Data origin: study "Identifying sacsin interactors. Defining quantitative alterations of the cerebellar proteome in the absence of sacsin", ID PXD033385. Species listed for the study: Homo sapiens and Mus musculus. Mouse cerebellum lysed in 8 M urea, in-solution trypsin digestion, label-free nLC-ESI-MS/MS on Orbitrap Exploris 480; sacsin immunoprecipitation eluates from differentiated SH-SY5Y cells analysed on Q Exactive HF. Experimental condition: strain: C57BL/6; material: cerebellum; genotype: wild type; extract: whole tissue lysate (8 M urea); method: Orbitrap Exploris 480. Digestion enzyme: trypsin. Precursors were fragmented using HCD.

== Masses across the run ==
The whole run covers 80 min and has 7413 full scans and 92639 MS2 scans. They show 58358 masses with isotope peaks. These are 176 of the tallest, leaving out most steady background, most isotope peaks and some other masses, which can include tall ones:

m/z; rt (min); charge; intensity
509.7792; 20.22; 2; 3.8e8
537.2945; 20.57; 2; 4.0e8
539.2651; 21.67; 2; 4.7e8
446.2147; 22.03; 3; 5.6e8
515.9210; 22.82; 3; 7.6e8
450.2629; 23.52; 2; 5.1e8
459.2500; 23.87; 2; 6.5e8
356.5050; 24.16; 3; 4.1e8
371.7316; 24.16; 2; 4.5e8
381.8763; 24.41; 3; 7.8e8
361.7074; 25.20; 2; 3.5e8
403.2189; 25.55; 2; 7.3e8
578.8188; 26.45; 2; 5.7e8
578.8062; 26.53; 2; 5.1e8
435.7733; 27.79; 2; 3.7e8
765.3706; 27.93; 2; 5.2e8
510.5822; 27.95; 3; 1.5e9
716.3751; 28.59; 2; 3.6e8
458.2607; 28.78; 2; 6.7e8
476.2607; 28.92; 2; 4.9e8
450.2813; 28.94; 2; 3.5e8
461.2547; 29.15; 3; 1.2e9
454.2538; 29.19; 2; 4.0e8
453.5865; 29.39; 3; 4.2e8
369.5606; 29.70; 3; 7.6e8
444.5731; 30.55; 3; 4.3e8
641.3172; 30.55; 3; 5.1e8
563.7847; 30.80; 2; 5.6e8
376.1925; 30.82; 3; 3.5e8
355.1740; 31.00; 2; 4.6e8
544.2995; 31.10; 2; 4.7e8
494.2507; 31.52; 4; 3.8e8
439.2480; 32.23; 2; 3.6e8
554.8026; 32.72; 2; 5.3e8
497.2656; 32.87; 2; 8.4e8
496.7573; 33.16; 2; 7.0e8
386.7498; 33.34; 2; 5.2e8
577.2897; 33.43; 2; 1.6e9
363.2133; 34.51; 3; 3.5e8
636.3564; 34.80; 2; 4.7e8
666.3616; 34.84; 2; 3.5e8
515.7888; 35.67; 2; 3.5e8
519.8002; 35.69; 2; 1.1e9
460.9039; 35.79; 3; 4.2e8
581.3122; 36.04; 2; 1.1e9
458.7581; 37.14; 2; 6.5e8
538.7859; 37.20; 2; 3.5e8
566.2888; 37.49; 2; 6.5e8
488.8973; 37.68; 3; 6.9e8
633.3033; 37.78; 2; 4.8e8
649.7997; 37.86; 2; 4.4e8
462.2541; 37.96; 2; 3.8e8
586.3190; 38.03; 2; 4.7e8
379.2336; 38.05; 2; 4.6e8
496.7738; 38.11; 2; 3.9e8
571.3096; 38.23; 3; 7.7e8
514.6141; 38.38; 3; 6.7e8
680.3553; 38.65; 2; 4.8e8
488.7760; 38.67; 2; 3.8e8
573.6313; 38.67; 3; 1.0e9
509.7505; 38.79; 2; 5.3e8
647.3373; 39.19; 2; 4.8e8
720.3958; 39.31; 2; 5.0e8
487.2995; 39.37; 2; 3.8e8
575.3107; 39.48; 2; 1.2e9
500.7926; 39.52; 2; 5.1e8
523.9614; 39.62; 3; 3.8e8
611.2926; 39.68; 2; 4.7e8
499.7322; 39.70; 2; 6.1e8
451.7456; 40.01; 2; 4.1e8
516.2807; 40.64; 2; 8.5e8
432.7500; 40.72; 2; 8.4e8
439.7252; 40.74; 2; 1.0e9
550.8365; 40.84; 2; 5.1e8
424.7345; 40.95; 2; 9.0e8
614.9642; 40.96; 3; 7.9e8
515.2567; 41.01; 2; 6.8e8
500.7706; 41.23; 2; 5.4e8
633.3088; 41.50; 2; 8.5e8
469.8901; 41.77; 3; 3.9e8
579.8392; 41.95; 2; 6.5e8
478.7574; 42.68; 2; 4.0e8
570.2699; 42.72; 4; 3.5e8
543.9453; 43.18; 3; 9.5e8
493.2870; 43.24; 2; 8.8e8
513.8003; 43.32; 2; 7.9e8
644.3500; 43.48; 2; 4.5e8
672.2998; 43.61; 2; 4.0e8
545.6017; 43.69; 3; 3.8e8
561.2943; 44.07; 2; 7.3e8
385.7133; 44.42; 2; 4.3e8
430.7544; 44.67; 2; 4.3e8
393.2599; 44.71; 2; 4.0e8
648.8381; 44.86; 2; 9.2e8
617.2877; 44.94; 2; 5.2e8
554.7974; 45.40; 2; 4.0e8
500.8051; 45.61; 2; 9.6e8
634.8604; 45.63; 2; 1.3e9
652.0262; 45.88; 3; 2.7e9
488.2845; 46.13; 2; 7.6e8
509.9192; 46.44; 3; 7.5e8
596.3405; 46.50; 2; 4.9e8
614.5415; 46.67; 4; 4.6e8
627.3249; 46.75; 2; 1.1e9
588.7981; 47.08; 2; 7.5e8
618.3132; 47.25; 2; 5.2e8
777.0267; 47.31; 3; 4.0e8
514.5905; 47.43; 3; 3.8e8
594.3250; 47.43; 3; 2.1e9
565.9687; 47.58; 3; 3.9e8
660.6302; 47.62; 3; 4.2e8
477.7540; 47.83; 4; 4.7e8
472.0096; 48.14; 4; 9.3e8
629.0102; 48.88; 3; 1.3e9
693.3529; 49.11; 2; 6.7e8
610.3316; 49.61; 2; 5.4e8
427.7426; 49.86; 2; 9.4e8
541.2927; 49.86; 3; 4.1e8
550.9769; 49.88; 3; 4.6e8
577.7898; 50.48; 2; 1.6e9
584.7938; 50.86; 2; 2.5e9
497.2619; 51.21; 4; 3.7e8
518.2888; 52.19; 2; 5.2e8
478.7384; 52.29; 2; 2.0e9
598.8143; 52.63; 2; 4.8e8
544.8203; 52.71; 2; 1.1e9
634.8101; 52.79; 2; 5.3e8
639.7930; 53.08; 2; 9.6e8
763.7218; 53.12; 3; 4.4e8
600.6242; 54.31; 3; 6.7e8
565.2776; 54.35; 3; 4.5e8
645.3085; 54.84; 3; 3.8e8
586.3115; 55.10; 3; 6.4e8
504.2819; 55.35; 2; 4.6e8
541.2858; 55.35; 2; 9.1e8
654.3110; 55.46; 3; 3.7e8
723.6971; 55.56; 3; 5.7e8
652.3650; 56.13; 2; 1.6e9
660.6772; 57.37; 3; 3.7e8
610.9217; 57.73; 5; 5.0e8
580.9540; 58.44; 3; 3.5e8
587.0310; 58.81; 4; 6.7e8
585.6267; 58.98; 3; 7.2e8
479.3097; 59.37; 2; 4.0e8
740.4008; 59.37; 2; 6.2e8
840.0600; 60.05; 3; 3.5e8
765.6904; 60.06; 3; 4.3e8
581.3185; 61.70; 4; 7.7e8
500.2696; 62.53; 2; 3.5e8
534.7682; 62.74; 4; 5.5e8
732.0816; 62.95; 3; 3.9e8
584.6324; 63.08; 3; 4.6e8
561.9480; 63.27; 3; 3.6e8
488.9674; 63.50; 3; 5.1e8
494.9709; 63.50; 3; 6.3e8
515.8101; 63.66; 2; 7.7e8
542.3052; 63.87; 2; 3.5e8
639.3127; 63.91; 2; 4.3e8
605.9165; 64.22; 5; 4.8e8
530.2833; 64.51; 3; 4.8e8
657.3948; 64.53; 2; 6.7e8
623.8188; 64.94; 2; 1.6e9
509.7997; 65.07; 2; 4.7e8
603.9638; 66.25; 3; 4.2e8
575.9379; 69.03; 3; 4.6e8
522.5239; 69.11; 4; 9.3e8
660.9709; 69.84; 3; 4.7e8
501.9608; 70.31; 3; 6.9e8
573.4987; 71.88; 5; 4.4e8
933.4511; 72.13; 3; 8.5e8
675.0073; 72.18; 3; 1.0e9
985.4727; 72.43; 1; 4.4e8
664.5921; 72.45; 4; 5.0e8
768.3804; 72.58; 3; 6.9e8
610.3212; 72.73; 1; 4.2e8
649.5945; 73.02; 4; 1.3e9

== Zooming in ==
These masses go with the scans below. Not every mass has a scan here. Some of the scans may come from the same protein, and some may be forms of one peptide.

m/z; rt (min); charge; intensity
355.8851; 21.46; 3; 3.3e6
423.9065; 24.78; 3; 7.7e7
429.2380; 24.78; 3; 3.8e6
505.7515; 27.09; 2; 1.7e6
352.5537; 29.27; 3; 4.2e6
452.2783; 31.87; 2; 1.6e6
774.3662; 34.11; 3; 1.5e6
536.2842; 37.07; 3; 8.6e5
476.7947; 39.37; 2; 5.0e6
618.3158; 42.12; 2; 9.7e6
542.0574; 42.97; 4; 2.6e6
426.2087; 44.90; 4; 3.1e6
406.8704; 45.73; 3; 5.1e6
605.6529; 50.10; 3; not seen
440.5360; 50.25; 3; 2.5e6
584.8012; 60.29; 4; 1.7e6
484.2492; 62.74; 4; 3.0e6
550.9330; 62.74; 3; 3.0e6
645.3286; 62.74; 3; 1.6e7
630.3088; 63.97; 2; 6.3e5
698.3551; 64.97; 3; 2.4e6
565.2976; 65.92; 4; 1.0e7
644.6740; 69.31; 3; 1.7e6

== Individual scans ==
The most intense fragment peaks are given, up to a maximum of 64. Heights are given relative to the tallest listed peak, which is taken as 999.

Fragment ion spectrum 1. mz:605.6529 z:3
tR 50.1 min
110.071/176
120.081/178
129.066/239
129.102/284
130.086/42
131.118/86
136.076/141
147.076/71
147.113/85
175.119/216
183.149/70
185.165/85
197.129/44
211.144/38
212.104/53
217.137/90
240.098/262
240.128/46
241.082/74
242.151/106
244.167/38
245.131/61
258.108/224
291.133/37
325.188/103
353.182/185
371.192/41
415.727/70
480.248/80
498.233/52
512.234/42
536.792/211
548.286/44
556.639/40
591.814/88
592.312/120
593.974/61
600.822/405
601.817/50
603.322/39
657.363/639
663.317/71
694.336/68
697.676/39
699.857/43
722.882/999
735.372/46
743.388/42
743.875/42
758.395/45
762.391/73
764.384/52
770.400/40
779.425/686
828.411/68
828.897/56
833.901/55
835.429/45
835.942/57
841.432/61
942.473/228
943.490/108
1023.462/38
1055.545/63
Sequence: EQIMLQIEQERLER
Posterior probability: 99%
Annotated peaks: 175.12 = y1; 217.14 = internal IM-CO; 240.10 = b2-H2O; 241.08 = b2-NH3; 242.15 = internal QI; 245.13 = internal IM; 258.11 = b2; 353.18 = b3-H2O; 371.19 = b3; 415.73 = y6++; 480.25 = y7++; 536.79 = y8++; 591.81 = y9-H2O++; 592.31 = y9-NH3++; 600.82 = y9++; 657.36 = y10++; 699.86 = b11++; 722.88 = y11++; 779.43 = y12++; 942.47 = y7-NH3; 1055.55 = y8-NH3

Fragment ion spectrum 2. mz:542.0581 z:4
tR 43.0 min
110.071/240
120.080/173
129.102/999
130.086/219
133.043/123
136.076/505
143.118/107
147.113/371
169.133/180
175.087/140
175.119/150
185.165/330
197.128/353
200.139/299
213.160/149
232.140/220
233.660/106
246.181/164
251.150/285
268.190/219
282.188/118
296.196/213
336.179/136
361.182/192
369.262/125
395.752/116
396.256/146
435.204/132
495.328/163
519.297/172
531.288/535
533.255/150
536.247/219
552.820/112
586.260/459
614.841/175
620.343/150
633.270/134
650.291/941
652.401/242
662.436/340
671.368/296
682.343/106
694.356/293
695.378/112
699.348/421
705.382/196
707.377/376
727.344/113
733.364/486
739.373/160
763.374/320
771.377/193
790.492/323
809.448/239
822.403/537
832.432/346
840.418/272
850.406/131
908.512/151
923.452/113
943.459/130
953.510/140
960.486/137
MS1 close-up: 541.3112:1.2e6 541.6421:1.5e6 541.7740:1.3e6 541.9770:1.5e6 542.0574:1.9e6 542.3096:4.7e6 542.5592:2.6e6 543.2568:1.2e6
Sequence: AKPVVPNKIEINVLNTC[Carbamidomethyl]QK
Posterior probability: 99%
Annotated peaks: 129.10 = y1-H2O; 130.09 = y1-NH3; 133.04 = C(cam) immonium; 147.11 = y1; 200.14 = b2; 296.20 = internal PVV; 396.26 = b4; 435.20 = y3; 495.33 = b5; 536.25 = y4; 633.27 = y5-NH3; 650.29 = y5; 763.37 = y6

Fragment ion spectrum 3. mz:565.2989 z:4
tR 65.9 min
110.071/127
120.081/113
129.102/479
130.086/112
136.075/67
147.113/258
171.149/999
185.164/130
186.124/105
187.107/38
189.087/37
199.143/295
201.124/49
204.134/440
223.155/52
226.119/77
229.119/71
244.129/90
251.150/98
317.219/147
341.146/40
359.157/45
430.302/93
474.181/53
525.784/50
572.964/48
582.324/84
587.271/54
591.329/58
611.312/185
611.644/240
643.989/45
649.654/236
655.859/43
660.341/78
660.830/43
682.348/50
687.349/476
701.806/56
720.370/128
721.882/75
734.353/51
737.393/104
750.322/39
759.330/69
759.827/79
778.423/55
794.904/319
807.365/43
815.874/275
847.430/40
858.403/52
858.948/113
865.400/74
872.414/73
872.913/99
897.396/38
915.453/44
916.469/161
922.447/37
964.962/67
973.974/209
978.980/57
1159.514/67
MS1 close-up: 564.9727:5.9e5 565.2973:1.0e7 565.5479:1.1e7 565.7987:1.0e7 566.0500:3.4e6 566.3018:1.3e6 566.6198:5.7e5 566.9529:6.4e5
Sequence: VVLDDKDYFLFRDSDILGK
Posterior probability: 99%
Annotated peaks: 120.08 = F immonium; 129.10 = y1-H2O; 130.09 = y1-NH3; 136.08 = Y immonium; 147.11 = y1; 171.15 = a2; 186.12 = y2-H2O; 187.11 = y2-NH3; 199.14 = b2; 201.12 = internal LD-CO; 204.13 = y2; 229.12 = internal LD; 244.13 = internal DK; 317.22 = y3; 359.16 = internal DDK; 430.30 = y4; 474.18 = internal DDKD; 525.78 = y9++; 572.96 = y14+++; 582.32 = y10++; 611.31 = y15+++; 611.64 = y15+++ 13C; 649.65 = y16+++; 655.86 = y11++; 687.35 = y17+++; 720.37 = y18+++; 737.39 = y12++; 794.90 = y13++; 858.95 = y14++; 916.47 = y15++; 964.96 = y16-H2O++; 973.97 = y16++

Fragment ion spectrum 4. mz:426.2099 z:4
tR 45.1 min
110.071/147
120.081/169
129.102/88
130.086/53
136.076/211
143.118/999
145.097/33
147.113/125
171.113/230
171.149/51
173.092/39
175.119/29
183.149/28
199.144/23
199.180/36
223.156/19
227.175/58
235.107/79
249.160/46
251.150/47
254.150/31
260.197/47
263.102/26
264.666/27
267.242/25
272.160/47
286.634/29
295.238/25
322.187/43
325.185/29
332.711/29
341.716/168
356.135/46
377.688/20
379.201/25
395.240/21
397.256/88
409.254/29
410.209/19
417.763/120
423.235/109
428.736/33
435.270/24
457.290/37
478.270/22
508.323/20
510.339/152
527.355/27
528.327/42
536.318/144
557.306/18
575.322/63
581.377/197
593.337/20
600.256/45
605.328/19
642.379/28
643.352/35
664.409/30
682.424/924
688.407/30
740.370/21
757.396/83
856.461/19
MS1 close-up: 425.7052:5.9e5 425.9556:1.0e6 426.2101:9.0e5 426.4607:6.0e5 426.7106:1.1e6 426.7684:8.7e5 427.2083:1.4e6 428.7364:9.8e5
Sequence: HW[Dioxidation]PFM[Oxidation]VVNDAGRPK
Posterior probability: 75%
Lower-ranked matches: anything else - 25%
Annotated peaks: 110.07 = H immonium; 120.08 = F immonium; 129.10 = y1-H2O; 130.09 = y1-NH3; 147.11 = y1; 264.67 = y5++; 356.14 = b2; 379.20 = y7++; 410.21 = p-CH4SO++++; 428.74 = y8++; 457.29 = y4; 478.27 = y9++; 528.33 = y5; 600.26 = b4; 643.35 = y6; 740.37 = y7-NH3; 757.40 = y7; 856.46 = y8

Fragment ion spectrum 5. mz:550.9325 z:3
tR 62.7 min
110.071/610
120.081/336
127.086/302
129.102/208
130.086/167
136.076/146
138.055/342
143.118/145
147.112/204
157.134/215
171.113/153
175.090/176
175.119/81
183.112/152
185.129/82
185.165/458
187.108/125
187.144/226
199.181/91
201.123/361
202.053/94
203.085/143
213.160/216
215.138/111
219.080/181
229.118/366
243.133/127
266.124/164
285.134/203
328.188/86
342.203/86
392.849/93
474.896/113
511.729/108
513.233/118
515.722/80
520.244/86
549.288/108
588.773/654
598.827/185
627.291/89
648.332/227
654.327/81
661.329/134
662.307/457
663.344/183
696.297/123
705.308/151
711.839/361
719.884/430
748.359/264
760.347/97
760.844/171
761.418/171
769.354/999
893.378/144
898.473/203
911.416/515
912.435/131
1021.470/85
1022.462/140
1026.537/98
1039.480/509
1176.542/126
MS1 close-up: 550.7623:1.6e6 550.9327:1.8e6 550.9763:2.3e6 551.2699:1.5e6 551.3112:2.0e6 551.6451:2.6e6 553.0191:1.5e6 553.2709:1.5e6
Sequence: IDVFHQYSGREGDK
Posterior probability: 99%
Annotated peaks: 110.07 = H immonium; 120.08 = F immonium; 129.10 = y1-H2O; 130.09 = y1-NH3; 136.08 = Y immonium; 147.11 = y1; 201.12 = a2; 229.12 = b2; 266.12 = internal HQ; 285.13 = internal FH; 328.19 = b3; 474.90 = y12+++; 511.73 = y9-NH3++; 520.24 = y9++; 588.77 = y10++; 661.33 = y6; 662.31 = y11++; 711.84 = y12++; 748.36 = y7; 760.35 = y13-H2O++; 760.84 = y13-NH3++; 769.35 = y13++; 911.42 = y8; 1021.47 = y9-H2O; 1022.46 = y9-NH3; 1039.48 = y9; 1176.54 = y10

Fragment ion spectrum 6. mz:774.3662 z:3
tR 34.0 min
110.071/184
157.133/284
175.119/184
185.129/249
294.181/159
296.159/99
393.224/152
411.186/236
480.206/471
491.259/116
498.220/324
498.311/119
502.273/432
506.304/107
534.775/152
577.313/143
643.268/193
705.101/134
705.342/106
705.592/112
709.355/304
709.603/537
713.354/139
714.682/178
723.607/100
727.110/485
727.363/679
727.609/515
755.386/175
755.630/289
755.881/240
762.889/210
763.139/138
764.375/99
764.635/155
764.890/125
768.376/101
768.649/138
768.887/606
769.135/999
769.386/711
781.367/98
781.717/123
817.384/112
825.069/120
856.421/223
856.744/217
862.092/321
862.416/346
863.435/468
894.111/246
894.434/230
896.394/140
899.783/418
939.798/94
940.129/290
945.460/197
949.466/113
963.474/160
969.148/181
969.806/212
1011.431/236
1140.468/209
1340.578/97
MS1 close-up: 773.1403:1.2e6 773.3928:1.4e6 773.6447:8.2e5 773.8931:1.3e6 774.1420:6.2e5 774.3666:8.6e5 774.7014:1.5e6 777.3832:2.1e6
Sequence: KRNVPQEESLEDSDVDADFK
Posterior probability: 90%
Annotated peaks: 294.18 = y2; 491.26 = b8++; 498.31 = b4; 534.78 = b9++; 713.35 = b12++; 768.38 = p-H2O+++; 896.39 = y8; 1011.43 = y9; 1140.47 = y10; 1340.58 = y12

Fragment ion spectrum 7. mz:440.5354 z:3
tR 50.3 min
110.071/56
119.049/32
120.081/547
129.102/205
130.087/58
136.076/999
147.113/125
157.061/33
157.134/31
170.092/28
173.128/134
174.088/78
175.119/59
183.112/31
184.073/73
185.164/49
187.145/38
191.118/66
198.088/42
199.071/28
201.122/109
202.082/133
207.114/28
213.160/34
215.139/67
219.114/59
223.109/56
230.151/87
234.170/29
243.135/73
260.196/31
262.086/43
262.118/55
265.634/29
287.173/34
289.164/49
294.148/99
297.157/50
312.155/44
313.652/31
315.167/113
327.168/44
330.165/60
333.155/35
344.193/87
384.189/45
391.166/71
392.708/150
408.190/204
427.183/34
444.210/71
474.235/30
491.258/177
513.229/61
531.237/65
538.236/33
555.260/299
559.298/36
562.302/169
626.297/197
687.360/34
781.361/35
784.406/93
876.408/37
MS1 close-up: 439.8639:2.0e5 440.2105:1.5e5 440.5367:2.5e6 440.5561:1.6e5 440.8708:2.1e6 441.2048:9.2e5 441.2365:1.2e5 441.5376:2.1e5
Sequence: NSLESYAFNM[Oxidation]K
Posterior probability: 99%
Annotated peaks: 120.08 = F immonium; 129.10 = y1-H2O; 130.09 = y1-NH3; 136.08 = Y immonium; 147.11 = y1; 173.13 = internal SL-CO; 174.09 = a2; 183.11 = internal SL-H2O; 184.07 = b2-H2O; 191.12 = internal AF-CO; 201.12 = internal SL; 202.08 = b2; 215.14 = internal LE-CO; 219.11 = internal AF; 230.15 = y2-CH4SO; 243.14 = internal LE; 262.09 = internal NM[Oxidation]; 262.12 = internal FN; 287.17 = a3; 294.15 = y2; 297.16 = b3-H2O; 312.16 = internal SLE-H2O; 313.65 = y5++; 315.17 = b3; 330.17 = internal SLE; 333.16 = internal AFN; 344.19 = y3-CH4SO; 391.17 = y3-NH3; 408.19 = y3; 427.18 = b4-NH3; 444.21 = b4; 491.26 = y4-CH4SO; 513.23 = b5-H2O; 531.24 = b5; 538.24 = y4-NH3; 555.26 = y4; 562.30 = y5-CH4SO; 626.30 = y5

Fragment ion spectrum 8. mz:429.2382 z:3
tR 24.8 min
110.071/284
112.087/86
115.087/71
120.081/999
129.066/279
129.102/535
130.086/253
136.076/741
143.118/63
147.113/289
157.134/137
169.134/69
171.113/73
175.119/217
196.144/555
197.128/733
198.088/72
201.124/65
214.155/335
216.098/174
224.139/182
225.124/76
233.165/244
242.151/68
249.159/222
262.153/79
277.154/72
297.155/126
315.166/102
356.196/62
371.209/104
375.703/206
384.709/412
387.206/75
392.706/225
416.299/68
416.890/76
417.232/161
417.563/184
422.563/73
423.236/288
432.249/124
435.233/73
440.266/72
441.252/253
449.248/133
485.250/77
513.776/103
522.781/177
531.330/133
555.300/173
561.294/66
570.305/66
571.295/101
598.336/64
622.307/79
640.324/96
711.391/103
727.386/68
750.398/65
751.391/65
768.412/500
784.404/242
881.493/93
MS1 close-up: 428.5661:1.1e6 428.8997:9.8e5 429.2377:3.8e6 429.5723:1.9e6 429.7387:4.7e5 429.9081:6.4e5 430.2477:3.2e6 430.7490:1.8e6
Sequence: not identified

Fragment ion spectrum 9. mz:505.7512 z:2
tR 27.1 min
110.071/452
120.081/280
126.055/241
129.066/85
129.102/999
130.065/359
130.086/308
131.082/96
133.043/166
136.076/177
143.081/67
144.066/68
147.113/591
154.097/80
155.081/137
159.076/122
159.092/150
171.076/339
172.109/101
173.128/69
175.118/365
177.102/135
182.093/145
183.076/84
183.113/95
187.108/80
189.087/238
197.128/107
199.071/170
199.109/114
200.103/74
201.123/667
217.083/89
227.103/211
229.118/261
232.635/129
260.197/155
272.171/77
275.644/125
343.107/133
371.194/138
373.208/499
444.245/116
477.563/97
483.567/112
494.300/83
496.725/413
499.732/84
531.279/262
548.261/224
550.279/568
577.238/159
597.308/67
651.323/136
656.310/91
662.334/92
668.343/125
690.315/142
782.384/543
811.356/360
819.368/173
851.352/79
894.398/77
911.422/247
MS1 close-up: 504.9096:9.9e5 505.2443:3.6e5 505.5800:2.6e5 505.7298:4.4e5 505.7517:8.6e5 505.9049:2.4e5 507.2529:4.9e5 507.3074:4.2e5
Sequence: VENACYALK
Posterior probability: 99%
Annotated peaks: 129.10 = y1-H2O; 130.09 = y1-NH3; 136.08 = Y immonium; 147.11 = y1; 201.12 = a2; 229.12 = b2; 260.20 = y2; 494.30 = y4; 597.31 = y5; 651.32 = y6-NH3; 668.34 = y6; 782.38 = y7; 894.40 = y8-NH3; 911.42 = y8

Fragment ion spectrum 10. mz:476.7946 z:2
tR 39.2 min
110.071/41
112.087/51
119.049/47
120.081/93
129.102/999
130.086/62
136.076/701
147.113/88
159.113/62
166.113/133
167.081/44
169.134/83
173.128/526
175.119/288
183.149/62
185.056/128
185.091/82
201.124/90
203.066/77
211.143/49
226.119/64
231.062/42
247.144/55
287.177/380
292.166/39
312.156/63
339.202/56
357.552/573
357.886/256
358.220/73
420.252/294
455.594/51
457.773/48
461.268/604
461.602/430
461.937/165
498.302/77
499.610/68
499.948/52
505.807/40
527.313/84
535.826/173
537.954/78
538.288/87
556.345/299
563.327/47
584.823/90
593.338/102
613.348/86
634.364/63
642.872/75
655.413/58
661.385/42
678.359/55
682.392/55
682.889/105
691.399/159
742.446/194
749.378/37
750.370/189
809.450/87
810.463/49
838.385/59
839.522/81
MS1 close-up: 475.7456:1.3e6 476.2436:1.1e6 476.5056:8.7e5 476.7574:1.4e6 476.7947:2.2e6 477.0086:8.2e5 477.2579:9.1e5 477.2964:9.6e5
Sequence: LPSVPQIAK
Posterior probability: 90%
Annotated peaks: 129.10 = y1-H2O; 130.09 = y1-NH3; 147.11 = y1; 183.15 = a2; 201.12 = y2-NH3; 211.14 = b2; 420.25 = y8++; 556.35 = y5; 655.41 = y6; 742.45 = y7

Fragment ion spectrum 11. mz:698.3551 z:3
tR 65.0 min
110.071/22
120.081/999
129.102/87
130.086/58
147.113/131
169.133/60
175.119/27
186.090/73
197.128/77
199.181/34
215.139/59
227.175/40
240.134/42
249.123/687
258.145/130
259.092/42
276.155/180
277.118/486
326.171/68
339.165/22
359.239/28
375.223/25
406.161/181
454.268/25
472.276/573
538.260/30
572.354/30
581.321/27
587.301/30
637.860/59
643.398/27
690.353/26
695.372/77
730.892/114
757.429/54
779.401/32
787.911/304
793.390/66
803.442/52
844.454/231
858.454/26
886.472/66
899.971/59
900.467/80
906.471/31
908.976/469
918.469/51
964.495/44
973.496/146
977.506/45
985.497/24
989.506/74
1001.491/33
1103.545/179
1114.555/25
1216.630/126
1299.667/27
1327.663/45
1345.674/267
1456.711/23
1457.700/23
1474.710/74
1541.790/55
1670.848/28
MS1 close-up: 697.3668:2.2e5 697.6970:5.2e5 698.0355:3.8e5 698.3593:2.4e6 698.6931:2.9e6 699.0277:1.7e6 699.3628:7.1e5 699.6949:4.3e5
Sequence: FEELNADLFRGTLDPVEK
Posterior probability: 99%
Annotated peaks: 120.08 = F immonium; 129.10 = y1-H2O; 130.09 = y1-NH3; 147.11 = y1; 169.13 = internal PV-CO; 197.13 = internal PV; 215.14 = internal TL; 249.12 = a2; 258.15 = y2-H2O; 259.09 = internal EE; 276.16 = y2; 277.12 = b2; 326.17 = internal LDP; 375.22 = y3; 406.16 = b3; 454.27 = y4-H2O; 472.28 = y4; 581.32 = y10++; 587.30 = y5; 637.86 = y11++; 695.37 = y12++; 730.89 = y13++; 779.40 = y14-NH3++; 787.91 = y14++; 844.45 = y15++; 858.45 = y8; 899.97 = y16-H2O++; 900.47 = y16-H2O++ 13C; 908.98 = y16++; 964.50 = y17-H2O++; 973.50 = y17++

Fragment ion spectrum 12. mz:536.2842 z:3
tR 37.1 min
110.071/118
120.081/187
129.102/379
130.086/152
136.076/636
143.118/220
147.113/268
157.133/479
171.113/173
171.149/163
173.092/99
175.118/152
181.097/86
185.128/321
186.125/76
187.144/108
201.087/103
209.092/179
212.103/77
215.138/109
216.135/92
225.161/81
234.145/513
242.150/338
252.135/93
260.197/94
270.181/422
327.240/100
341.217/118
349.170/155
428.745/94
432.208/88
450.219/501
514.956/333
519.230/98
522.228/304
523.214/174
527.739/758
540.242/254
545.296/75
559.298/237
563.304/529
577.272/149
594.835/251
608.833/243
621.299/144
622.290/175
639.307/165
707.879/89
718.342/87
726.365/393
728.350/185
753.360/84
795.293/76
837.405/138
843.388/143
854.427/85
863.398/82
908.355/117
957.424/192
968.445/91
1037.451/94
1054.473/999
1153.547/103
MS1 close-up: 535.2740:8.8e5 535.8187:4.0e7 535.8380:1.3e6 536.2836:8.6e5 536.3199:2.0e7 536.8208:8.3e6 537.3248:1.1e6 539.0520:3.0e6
Sequence: LAGIVVPNDGNC[Carbamidomethyl]HLK
Posterior probability: 99%
Annotated peaks: 110.07 = H immonium; 129.10 = y1-H2O; 130.09 = y1-NH3; 147.11 = y1; 157.13 = a2; 185.13 = b2; 242.15 = b3; 260.20 = y2; 270.18 = internal GIV; 341.22 = internal AGIV; 519.23 = y9-NH3++; 527.74 = y9++; 577.27 = y10++; 728.35 = y6; 957.42 = y8; 1037.45 = y9-NH3; 1054.47 = y9; 1153.55 = y10

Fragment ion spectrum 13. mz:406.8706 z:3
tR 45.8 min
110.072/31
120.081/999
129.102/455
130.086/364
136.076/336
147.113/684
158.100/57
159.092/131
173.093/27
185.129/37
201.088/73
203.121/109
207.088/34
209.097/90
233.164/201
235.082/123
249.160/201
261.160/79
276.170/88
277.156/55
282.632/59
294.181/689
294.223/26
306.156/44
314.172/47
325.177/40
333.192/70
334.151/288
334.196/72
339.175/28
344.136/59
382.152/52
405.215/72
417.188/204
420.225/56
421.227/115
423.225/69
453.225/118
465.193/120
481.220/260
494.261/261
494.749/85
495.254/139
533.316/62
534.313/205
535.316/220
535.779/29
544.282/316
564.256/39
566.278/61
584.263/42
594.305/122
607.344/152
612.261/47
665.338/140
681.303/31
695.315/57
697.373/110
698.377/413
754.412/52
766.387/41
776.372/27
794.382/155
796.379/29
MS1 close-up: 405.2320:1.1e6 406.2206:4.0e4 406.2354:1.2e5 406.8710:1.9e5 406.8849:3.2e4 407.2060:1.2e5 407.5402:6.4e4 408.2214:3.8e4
Sequence: MVN[Ammonia-loss]HFIAEFK
Posterior probability: 75%
Lower-ranked matches: anything else - 25%
Annotated peaks: 110.07 = H immonium; 120.08 = F immonium; 129.10 = y1-H2O; 130.09 = y1-NH3; 147.11 = y1; 173.09 = internal AE-CO; 185.13 = internal IA; 201.09 = internal AE; 203.12 = a2; 207.09 = internal N[Ammonia-loss]H-CO; 233.16 = internal FI-CO; 235.08 = internal N[Ammonia-loss]H; 261.16 = internal FI; 276.17 = y2-H2O; 277.16 = y2-NH3; 294.18 = y2; 314.17 = internal IAE; 334.15 = internal VN[Ammonia-loss]H; 382.15 = internal N[Ammonia-loss]HF; 405.22 = y3-H2O; 423.23 = y3; 465.19 = b4; 481.22 = internal VN[Ammonia-loss]HF; 494.26 = y4; 494.75 = y8++; 544.28 = y9++; 584.26 = a5; 607.34 = y5; 612.26 = b5; 754.41 = y6; 796.38 = b7

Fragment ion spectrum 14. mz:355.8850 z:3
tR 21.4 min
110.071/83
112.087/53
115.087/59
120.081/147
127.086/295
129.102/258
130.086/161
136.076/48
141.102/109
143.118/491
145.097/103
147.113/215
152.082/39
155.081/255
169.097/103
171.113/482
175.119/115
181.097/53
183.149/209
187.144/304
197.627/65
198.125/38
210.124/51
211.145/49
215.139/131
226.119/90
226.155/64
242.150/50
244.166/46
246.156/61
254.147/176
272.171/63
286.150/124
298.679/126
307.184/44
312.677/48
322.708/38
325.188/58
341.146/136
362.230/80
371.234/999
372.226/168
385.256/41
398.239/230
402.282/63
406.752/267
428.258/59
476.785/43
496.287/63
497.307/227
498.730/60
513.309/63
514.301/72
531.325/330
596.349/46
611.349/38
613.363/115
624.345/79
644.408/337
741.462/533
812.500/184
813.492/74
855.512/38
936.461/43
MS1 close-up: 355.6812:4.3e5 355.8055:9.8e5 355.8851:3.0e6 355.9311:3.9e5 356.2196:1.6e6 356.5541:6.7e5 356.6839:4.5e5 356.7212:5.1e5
Sequence: T[Dehydrated]AVAPIERVK
Posterior probability: 85%
Lower-ranked matches: anything else - 15%
Annotated peaks: 112.09 = R-NH3 immonium; 127.09 = a2; 129.10 = y1-H2O; 130.09 = y1-NH3; 141.10 = internal AP-CO; 143.12 = internal AV-CO; 147.11 = y1; 155.08 = b2; 169.10 = internal AP; 171.11 = internal AV; 183.15 = internal PI-CO; 211.15 = internal PI; 226.16 = a3; 242.15 = internal AVA; 254.15 = b3; 286.15 = internal ER; 322.71 = y5++; 325.19 = b4; 362.23 = y6-H2O++; 371.23 = y6++; 385.26 = y3-NH3; 398.24 = y7-NH3++; 402.28 = y3; 406.75 = y7++; 496.29 = internal PIER; 513.31 = y4-H2O; 514.30 = y4-NH3; 531.33 = y4; 644.41 = y5; 741.46 = y6; 812.50 = y7

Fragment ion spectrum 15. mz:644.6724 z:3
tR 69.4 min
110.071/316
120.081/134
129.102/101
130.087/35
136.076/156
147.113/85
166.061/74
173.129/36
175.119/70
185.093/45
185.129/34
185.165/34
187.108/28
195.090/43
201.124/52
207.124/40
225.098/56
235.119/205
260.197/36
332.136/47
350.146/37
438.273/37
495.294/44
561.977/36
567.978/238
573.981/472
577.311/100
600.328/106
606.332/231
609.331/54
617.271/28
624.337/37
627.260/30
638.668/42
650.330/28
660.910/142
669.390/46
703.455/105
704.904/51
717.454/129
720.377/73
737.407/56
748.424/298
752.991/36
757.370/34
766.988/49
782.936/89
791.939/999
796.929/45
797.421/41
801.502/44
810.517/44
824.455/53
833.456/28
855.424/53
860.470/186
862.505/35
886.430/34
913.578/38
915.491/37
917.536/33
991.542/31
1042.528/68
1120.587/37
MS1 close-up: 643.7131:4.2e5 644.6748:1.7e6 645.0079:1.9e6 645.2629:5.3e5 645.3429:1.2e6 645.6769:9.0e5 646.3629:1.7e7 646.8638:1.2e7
Sequence: DPHSSAFLNLIGYVSRR
Posterior probability: 90%
Annotated peaks: 110.07 = H immonium; 120.08 = F immonium; 136.08 = Y immonium; 175.12 = y1; 185.09 = a2; 187.11 = internal VS; 207.12 = internal PH-CO; 225.10 = internal HS; 235.12 = internal PH; 332.14 = b3-H2O; 350.15 = b3; 573.98 = y15+++; 606.33 = y16+++; 638.67 = p-H2O+++; 669.39 = y11++; 704.90 = y12++; 720.38 = y6-NH3; 737.41 = y6; 748.42 = y13++; 782.94 = y14-H2O++; 791.94 = y14++; 833.46 = y7-NH3; 860.47 = y15++

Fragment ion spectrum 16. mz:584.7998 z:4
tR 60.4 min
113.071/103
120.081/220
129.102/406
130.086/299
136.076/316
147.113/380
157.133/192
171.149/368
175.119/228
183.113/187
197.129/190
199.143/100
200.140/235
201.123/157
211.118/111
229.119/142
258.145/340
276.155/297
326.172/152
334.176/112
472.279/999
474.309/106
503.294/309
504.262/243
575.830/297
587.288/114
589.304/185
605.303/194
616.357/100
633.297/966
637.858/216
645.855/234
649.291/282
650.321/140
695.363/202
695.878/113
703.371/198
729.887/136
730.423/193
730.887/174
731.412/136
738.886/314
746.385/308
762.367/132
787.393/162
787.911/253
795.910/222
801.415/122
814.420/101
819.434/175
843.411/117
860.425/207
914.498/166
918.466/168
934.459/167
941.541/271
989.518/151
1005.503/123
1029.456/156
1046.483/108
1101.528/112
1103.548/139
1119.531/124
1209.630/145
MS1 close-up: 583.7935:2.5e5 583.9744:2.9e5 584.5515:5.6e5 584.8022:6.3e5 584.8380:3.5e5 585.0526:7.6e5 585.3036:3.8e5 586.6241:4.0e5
Sequence: unknown

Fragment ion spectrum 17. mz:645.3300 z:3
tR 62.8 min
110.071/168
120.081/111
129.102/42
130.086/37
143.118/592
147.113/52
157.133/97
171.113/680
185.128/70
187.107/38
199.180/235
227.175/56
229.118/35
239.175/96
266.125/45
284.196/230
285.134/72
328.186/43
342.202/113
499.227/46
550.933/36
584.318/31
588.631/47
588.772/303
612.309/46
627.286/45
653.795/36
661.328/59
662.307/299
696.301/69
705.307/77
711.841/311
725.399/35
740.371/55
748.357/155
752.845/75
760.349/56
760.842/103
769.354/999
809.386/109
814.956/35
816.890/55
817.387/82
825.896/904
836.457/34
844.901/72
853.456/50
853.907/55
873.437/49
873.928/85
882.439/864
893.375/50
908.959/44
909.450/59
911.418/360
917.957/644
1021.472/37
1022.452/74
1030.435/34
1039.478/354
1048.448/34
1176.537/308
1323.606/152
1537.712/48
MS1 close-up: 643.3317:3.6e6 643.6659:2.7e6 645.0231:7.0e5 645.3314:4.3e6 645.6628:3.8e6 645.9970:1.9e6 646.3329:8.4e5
Against scan 5, this peptide measures about 283.19 Da heavier. The two peak together, so the shorter may have broken off the longer in the ion source. The peaks in common include scan 5's y7, y8, y9, y10, y10++, y11++, y12++ and y13++.
Sequence: VALIDVFHQYSGREGDK
Posterior probability: 99%
Annotated peaks: 110.07 = H immonium; 120.08 = F immonium; 129.10 = y1-H2O; 130.09 = y1-NH3; 143.12 = a2; 147.11 = y1; 157.13 = internal AL-CO; 171.11 = b2; 185.13 = internal AL; 199.18 = internal LI-CO; 227.18 = internal LI; 229.12 = internal ID; 266.13 = internal HQ; 284.20 = b3; 285.13 = internal FH; 328.19 = internal IDV; 342.20 = internal LID; 499.23 = internal DVFH; 550.93 = y14+++; 588.63 = y15+++; 588.77 = y10++; 612.31 = y16+++; 653.80 = y11-NH3++; 661.33 = y6; 662.31 = y11++; 711.84 = y12++; 748.36 = y7; 760.35 = y13-H2O++; 760.84 = y13-NH3++; 769.35 = y13++; 816.89 = y14-H2O++; 817.39 = y14-NH3++; 825.90 = y14++; 873.44 = y15-H2O++; 873.93 = y15-NH3++; 882.44 = y15++; 908.96 = y16-H2O++; 909.45 = y16-NH3++; 911.42 = y8; 917.96 = y16++; 1021.47 = y9-H2O; 1022.45 = y9-NH3; 1039.48 = y9; 1176.54 = y10; 1323.61 = y11; 1537.71 = y13

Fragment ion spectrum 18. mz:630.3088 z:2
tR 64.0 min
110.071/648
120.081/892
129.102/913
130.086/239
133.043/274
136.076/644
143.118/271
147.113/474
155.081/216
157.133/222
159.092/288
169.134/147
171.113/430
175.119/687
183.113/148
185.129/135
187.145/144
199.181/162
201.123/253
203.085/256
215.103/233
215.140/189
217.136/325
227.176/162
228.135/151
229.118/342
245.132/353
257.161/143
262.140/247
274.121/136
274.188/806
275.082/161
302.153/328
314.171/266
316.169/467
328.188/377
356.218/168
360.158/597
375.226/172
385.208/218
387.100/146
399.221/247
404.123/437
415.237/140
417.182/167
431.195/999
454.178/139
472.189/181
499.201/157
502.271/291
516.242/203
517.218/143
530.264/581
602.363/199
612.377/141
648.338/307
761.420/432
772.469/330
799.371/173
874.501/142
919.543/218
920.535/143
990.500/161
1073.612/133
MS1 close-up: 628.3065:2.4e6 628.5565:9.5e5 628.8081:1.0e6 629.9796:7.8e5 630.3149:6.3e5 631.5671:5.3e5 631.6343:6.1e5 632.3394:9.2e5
Sequence: no peptide assigned

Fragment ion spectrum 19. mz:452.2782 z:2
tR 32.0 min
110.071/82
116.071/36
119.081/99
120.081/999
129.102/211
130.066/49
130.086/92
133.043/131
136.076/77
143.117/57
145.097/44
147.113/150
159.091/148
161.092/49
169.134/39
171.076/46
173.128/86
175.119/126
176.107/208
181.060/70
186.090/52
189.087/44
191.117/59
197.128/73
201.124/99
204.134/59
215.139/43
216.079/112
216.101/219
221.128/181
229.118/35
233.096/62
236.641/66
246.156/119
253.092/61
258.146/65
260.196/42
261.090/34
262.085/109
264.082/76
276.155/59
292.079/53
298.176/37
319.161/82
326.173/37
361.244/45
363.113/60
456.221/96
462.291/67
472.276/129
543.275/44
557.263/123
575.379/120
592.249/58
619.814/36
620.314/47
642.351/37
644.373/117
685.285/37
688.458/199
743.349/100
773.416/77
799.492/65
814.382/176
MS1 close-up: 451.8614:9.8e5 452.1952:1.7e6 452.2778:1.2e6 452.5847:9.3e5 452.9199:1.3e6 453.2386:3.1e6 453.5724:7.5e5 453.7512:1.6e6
Sequence: SQILTTLK
Posterior probability: 99%
Annotated peaks: 129.10 = y1-H2O; 130.09 = y1-NH3; 147.11 = y1; 260.20 = y2; 361.24 = y3; 462.29 = y4; 575.38 = y5; 688.46 = y6; 799.49 = y7-NH3
Probable second peptide in the scan: FTC[Carbamidomethyl]MAWTHDGK (3+), giving 204.13 = y2; 319.16 = y3; 456.22 = y4; 557.26 = y5; 743.35 = y6; 814.38 = y7

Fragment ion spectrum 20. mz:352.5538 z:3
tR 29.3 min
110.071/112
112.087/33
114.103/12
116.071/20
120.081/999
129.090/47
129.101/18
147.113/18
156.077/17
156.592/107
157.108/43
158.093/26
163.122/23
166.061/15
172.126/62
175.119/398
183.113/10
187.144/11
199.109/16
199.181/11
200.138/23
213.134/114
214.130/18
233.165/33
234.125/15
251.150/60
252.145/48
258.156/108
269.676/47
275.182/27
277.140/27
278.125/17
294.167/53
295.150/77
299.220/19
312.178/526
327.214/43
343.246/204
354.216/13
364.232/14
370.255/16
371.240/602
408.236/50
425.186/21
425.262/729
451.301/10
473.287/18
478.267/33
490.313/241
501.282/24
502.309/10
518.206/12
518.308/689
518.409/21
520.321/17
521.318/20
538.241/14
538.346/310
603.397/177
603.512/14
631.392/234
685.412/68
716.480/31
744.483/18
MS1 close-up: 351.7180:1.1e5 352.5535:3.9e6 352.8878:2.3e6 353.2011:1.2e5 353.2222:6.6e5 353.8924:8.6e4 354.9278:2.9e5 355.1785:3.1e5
Sequence: RTIFLLHR
Posterior probability: 99%
Annotated peaks: 110.07 = H immonium; 112.09 = R-NH3 immonium; 120.08 = F immonium; 156.59 = y2++; 157.11 = y1-H2O; 158.09 = y1-NH3; 175.12 = y1; 213.13 = y3++; 251.15 = internal LH; 258.16 = b2; 269.68 = y4++; 294.17 = y2-H2O; 295.15 = y2-NH3; 312.18 = y2; 343.25 = a3; 354.22 = b3-NH3; 364.23 = b6-NH3++; 371.24 = b3; 408.24 = y3-NH3; 425.26 = y3; 490.31 = a4; 501.28 = b4-NH3; 518.31 = b4; 521.32 = y4-NH3; 538.35 = y4; 603.40 = a5; 631.39 = b5; 685.41 = y5; 716.48 = a6; 744.48 = b6

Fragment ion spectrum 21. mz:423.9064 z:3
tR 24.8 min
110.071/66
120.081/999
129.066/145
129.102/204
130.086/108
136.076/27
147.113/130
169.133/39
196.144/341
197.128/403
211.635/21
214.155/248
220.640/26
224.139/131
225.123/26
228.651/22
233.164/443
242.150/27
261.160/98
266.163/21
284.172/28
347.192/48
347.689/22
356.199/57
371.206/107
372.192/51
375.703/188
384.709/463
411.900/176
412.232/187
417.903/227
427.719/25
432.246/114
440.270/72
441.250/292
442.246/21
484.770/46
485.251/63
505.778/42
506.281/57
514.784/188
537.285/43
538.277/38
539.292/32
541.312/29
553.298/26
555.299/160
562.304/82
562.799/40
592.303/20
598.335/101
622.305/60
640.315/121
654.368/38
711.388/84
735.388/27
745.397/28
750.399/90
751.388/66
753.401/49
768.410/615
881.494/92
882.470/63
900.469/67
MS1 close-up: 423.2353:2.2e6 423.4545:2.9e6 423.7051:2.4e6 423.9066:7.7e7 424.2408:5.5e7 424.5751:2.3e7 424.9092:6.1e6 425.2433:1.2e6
Sequence: QLFLGGVDRHK
Posterior probability: 50%
Lower-ranked matches: QIFLGGVDRHK - 50%
These differ only by I and L, which have the same mass.
Annotated peaks (best match): 110.07 = H immonium; 120.08 = F immonium; 129.10 = y1-H2O; 130.09 = y1-NH3; 147.11 = y1; 214.16 = a2; 220.64 = y3++; 224.14 = b2-H2O; 225.12 = b2-NH3; 233.16 = internal LF-CO; 242.15 = b2; 261.16 = internal LF; 266.16 = y2-H2O; 284.17 = y2; 347.19 = y6-H2O++; 356.20 = y6++; 371.21 = b3-H2O; 372.19 = b3-NH3; 375.70 = y7-H2O++; 384.71 = y7++; 417.90 = p-H2O+++; 432.25 = y8-H2O++; 440.27 = y3; 441.25 = y8++; 484.77 = b9-H2O++; 505.78 = y9-H2O++; 514.78 = y9++; 537.29 = y4-H2O; 538.28 = y4-NH3; 541.31 = b5-H2O; 553.30 = b10-H2O++; 555.30 = y4; 562.30 = b10++; 598.34 = b6-H2O; 654.37 = y5; 711.39 = y6; 750.40 = y7-H2O; 751.39 = y7-NH3; 768.41 = y7; 881.49 = y8

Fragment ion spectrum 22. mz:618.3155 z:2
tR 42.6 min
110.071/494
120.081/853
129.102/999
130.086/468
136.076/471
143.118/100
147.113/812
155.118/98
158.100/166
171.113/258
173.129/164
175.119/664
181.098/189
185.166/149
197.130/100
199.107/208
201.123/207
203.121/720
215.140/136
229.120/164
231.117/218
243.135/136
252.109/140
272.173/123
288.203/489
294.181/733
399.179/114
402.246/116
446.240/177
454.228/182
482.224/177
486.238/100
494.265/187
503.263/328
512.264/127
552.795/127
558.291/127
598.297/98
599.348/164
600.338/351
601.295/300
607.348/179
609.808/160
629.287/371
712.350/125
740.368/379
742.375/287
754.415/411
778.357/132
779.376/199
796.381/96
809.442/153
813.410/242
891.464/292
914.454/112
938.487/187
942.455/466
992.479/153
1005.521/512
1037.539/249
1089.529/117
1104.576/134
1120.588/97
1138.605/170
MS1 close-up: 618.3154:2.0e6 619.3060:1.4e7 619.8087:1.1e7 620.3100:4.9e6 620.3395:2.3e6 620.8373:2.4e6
Sequence: MVNHFIAEFK
Posterior probability: 99%
Annotated peaks: 110.07 = H immonium; 120.08 = F immonium; 129.10 = y1-H2O; 130.09 = y1-NH3; 147.11 = y1; 203.12 = a2; 231.12 = b2; 252.11 = internal NH; 294.18 = y2; 399.18 = internal NHF; 446.24 = y7++; 454.23 = a4; 482.22 = b4; 494.27 = y4; 503.26 = y8++; 512.26 = internal NHFI; 552.80 = y9++; 601.30 = a5; 607.35 = y5; 609.81 = p-NH3++; 629.29 = b5; 742.38 = b6; 754.42 = y6; 796.38 = b7-NH3; 813.41 = b7; 891.46 = y7; 914.45 = a8; 942.46 = b8; 1005.52 = y8; 1089.53 = b9; 1104.58 = y9

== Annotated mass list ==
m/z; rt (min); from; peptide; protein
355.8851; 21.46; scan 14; T[Dehydrated]AVAPIERVK; Slc25a4 (or a close relative)
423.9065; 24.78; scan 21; QLFLGGVDRHK (I or L uncertain); Slc25a4
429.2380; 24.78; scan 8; unknown; -
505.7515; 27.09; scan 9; VENACYALK; Tsnax
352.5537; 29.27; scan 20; RTIFLLHR; Tsnax
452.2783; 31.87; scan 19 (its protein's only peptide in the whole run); SQILTTLK; Dffa (rests on one peptide)
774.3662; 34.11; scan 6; KRNVPQEESLEDSDVDADFK; Kpna3
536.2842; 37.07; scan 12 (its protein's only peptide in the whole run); LAGIVVPNDGNC[Carbamidomethyl]HLK; Itgb8 (rests on one peptide)
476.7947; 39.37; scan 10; LPSVPQIAK; Rap1gap2
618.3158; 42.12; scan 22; MVNHFIAEFK; Hspa8
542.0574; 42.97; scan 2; AKPVVPNKIEINVLNTC[Carbamidomethyl]QK; Map7d2
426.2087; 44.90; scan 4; HW[Dioxidation]PFM[Oxidation]VVNDAGRPK (uncertain); Hspa8, if the peptide is right
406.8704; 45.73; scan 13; MVN[Ammonia-loss]HFIAEFK (uncertain); Hspa8, if the peptide is right
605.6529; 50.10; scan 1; EQIMLQIEQERLER; Map7d2
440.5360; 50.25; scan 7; NSLESYAFNM[Oxidation]K; Hspa8
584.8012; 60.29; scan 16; unknown; -
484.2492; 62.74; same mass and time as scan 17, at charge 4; VALIDVFHQYSGREGDK; S100b
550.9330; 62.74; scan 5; IDVFHQYSGREGDK; S100b
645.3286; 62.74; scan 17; VALIDVFHQYSGREGDK; S100b
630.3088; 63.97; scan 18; unknown; -
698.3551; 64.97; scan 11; FEELNADLFRGTLDPVEK; Hspa8
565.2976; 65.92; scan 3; VVLDDKDYFLFRDSDILGK; Hspe1
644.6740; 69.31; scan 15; DPHSSAFLNLIGYVSRR; Blvra

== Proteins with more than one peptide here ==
- Scans 1 and 2: 2 peptides of MAP7 domain-containing protein 2 (Map7d2, A2AG50). These scans cover residues 573-586 and 628-646 of its 781 residues.
- Scans 5 and 17: 2 peptides of Protein S100-B (S100b, P50114). These scans cover residues 9-25 of its 92 residues.
- Scans 7, 11 and 22: 3 peptides of Heat shock cognate 71 kDa protein (Hspa8, P63017). These scans cover residues 237-246, 302-319 and 540-550 of its 646 residues. Scans 4 and 13 may belong here too.
- Scans 9 and 20: 2 peptides of Translin-associated protein X (Tsnax, Q9QZE7). These scans cover residues 69-76 and 253-261 of its 290 residues.
- Scans 14 and 21: 2 peptides of ADP/ATP translocase 1 (Slc25a4, P48962). These scans cover residues 24-33 and 97-107 of its 298 residues. 1 of the peptides could also come from a close relative.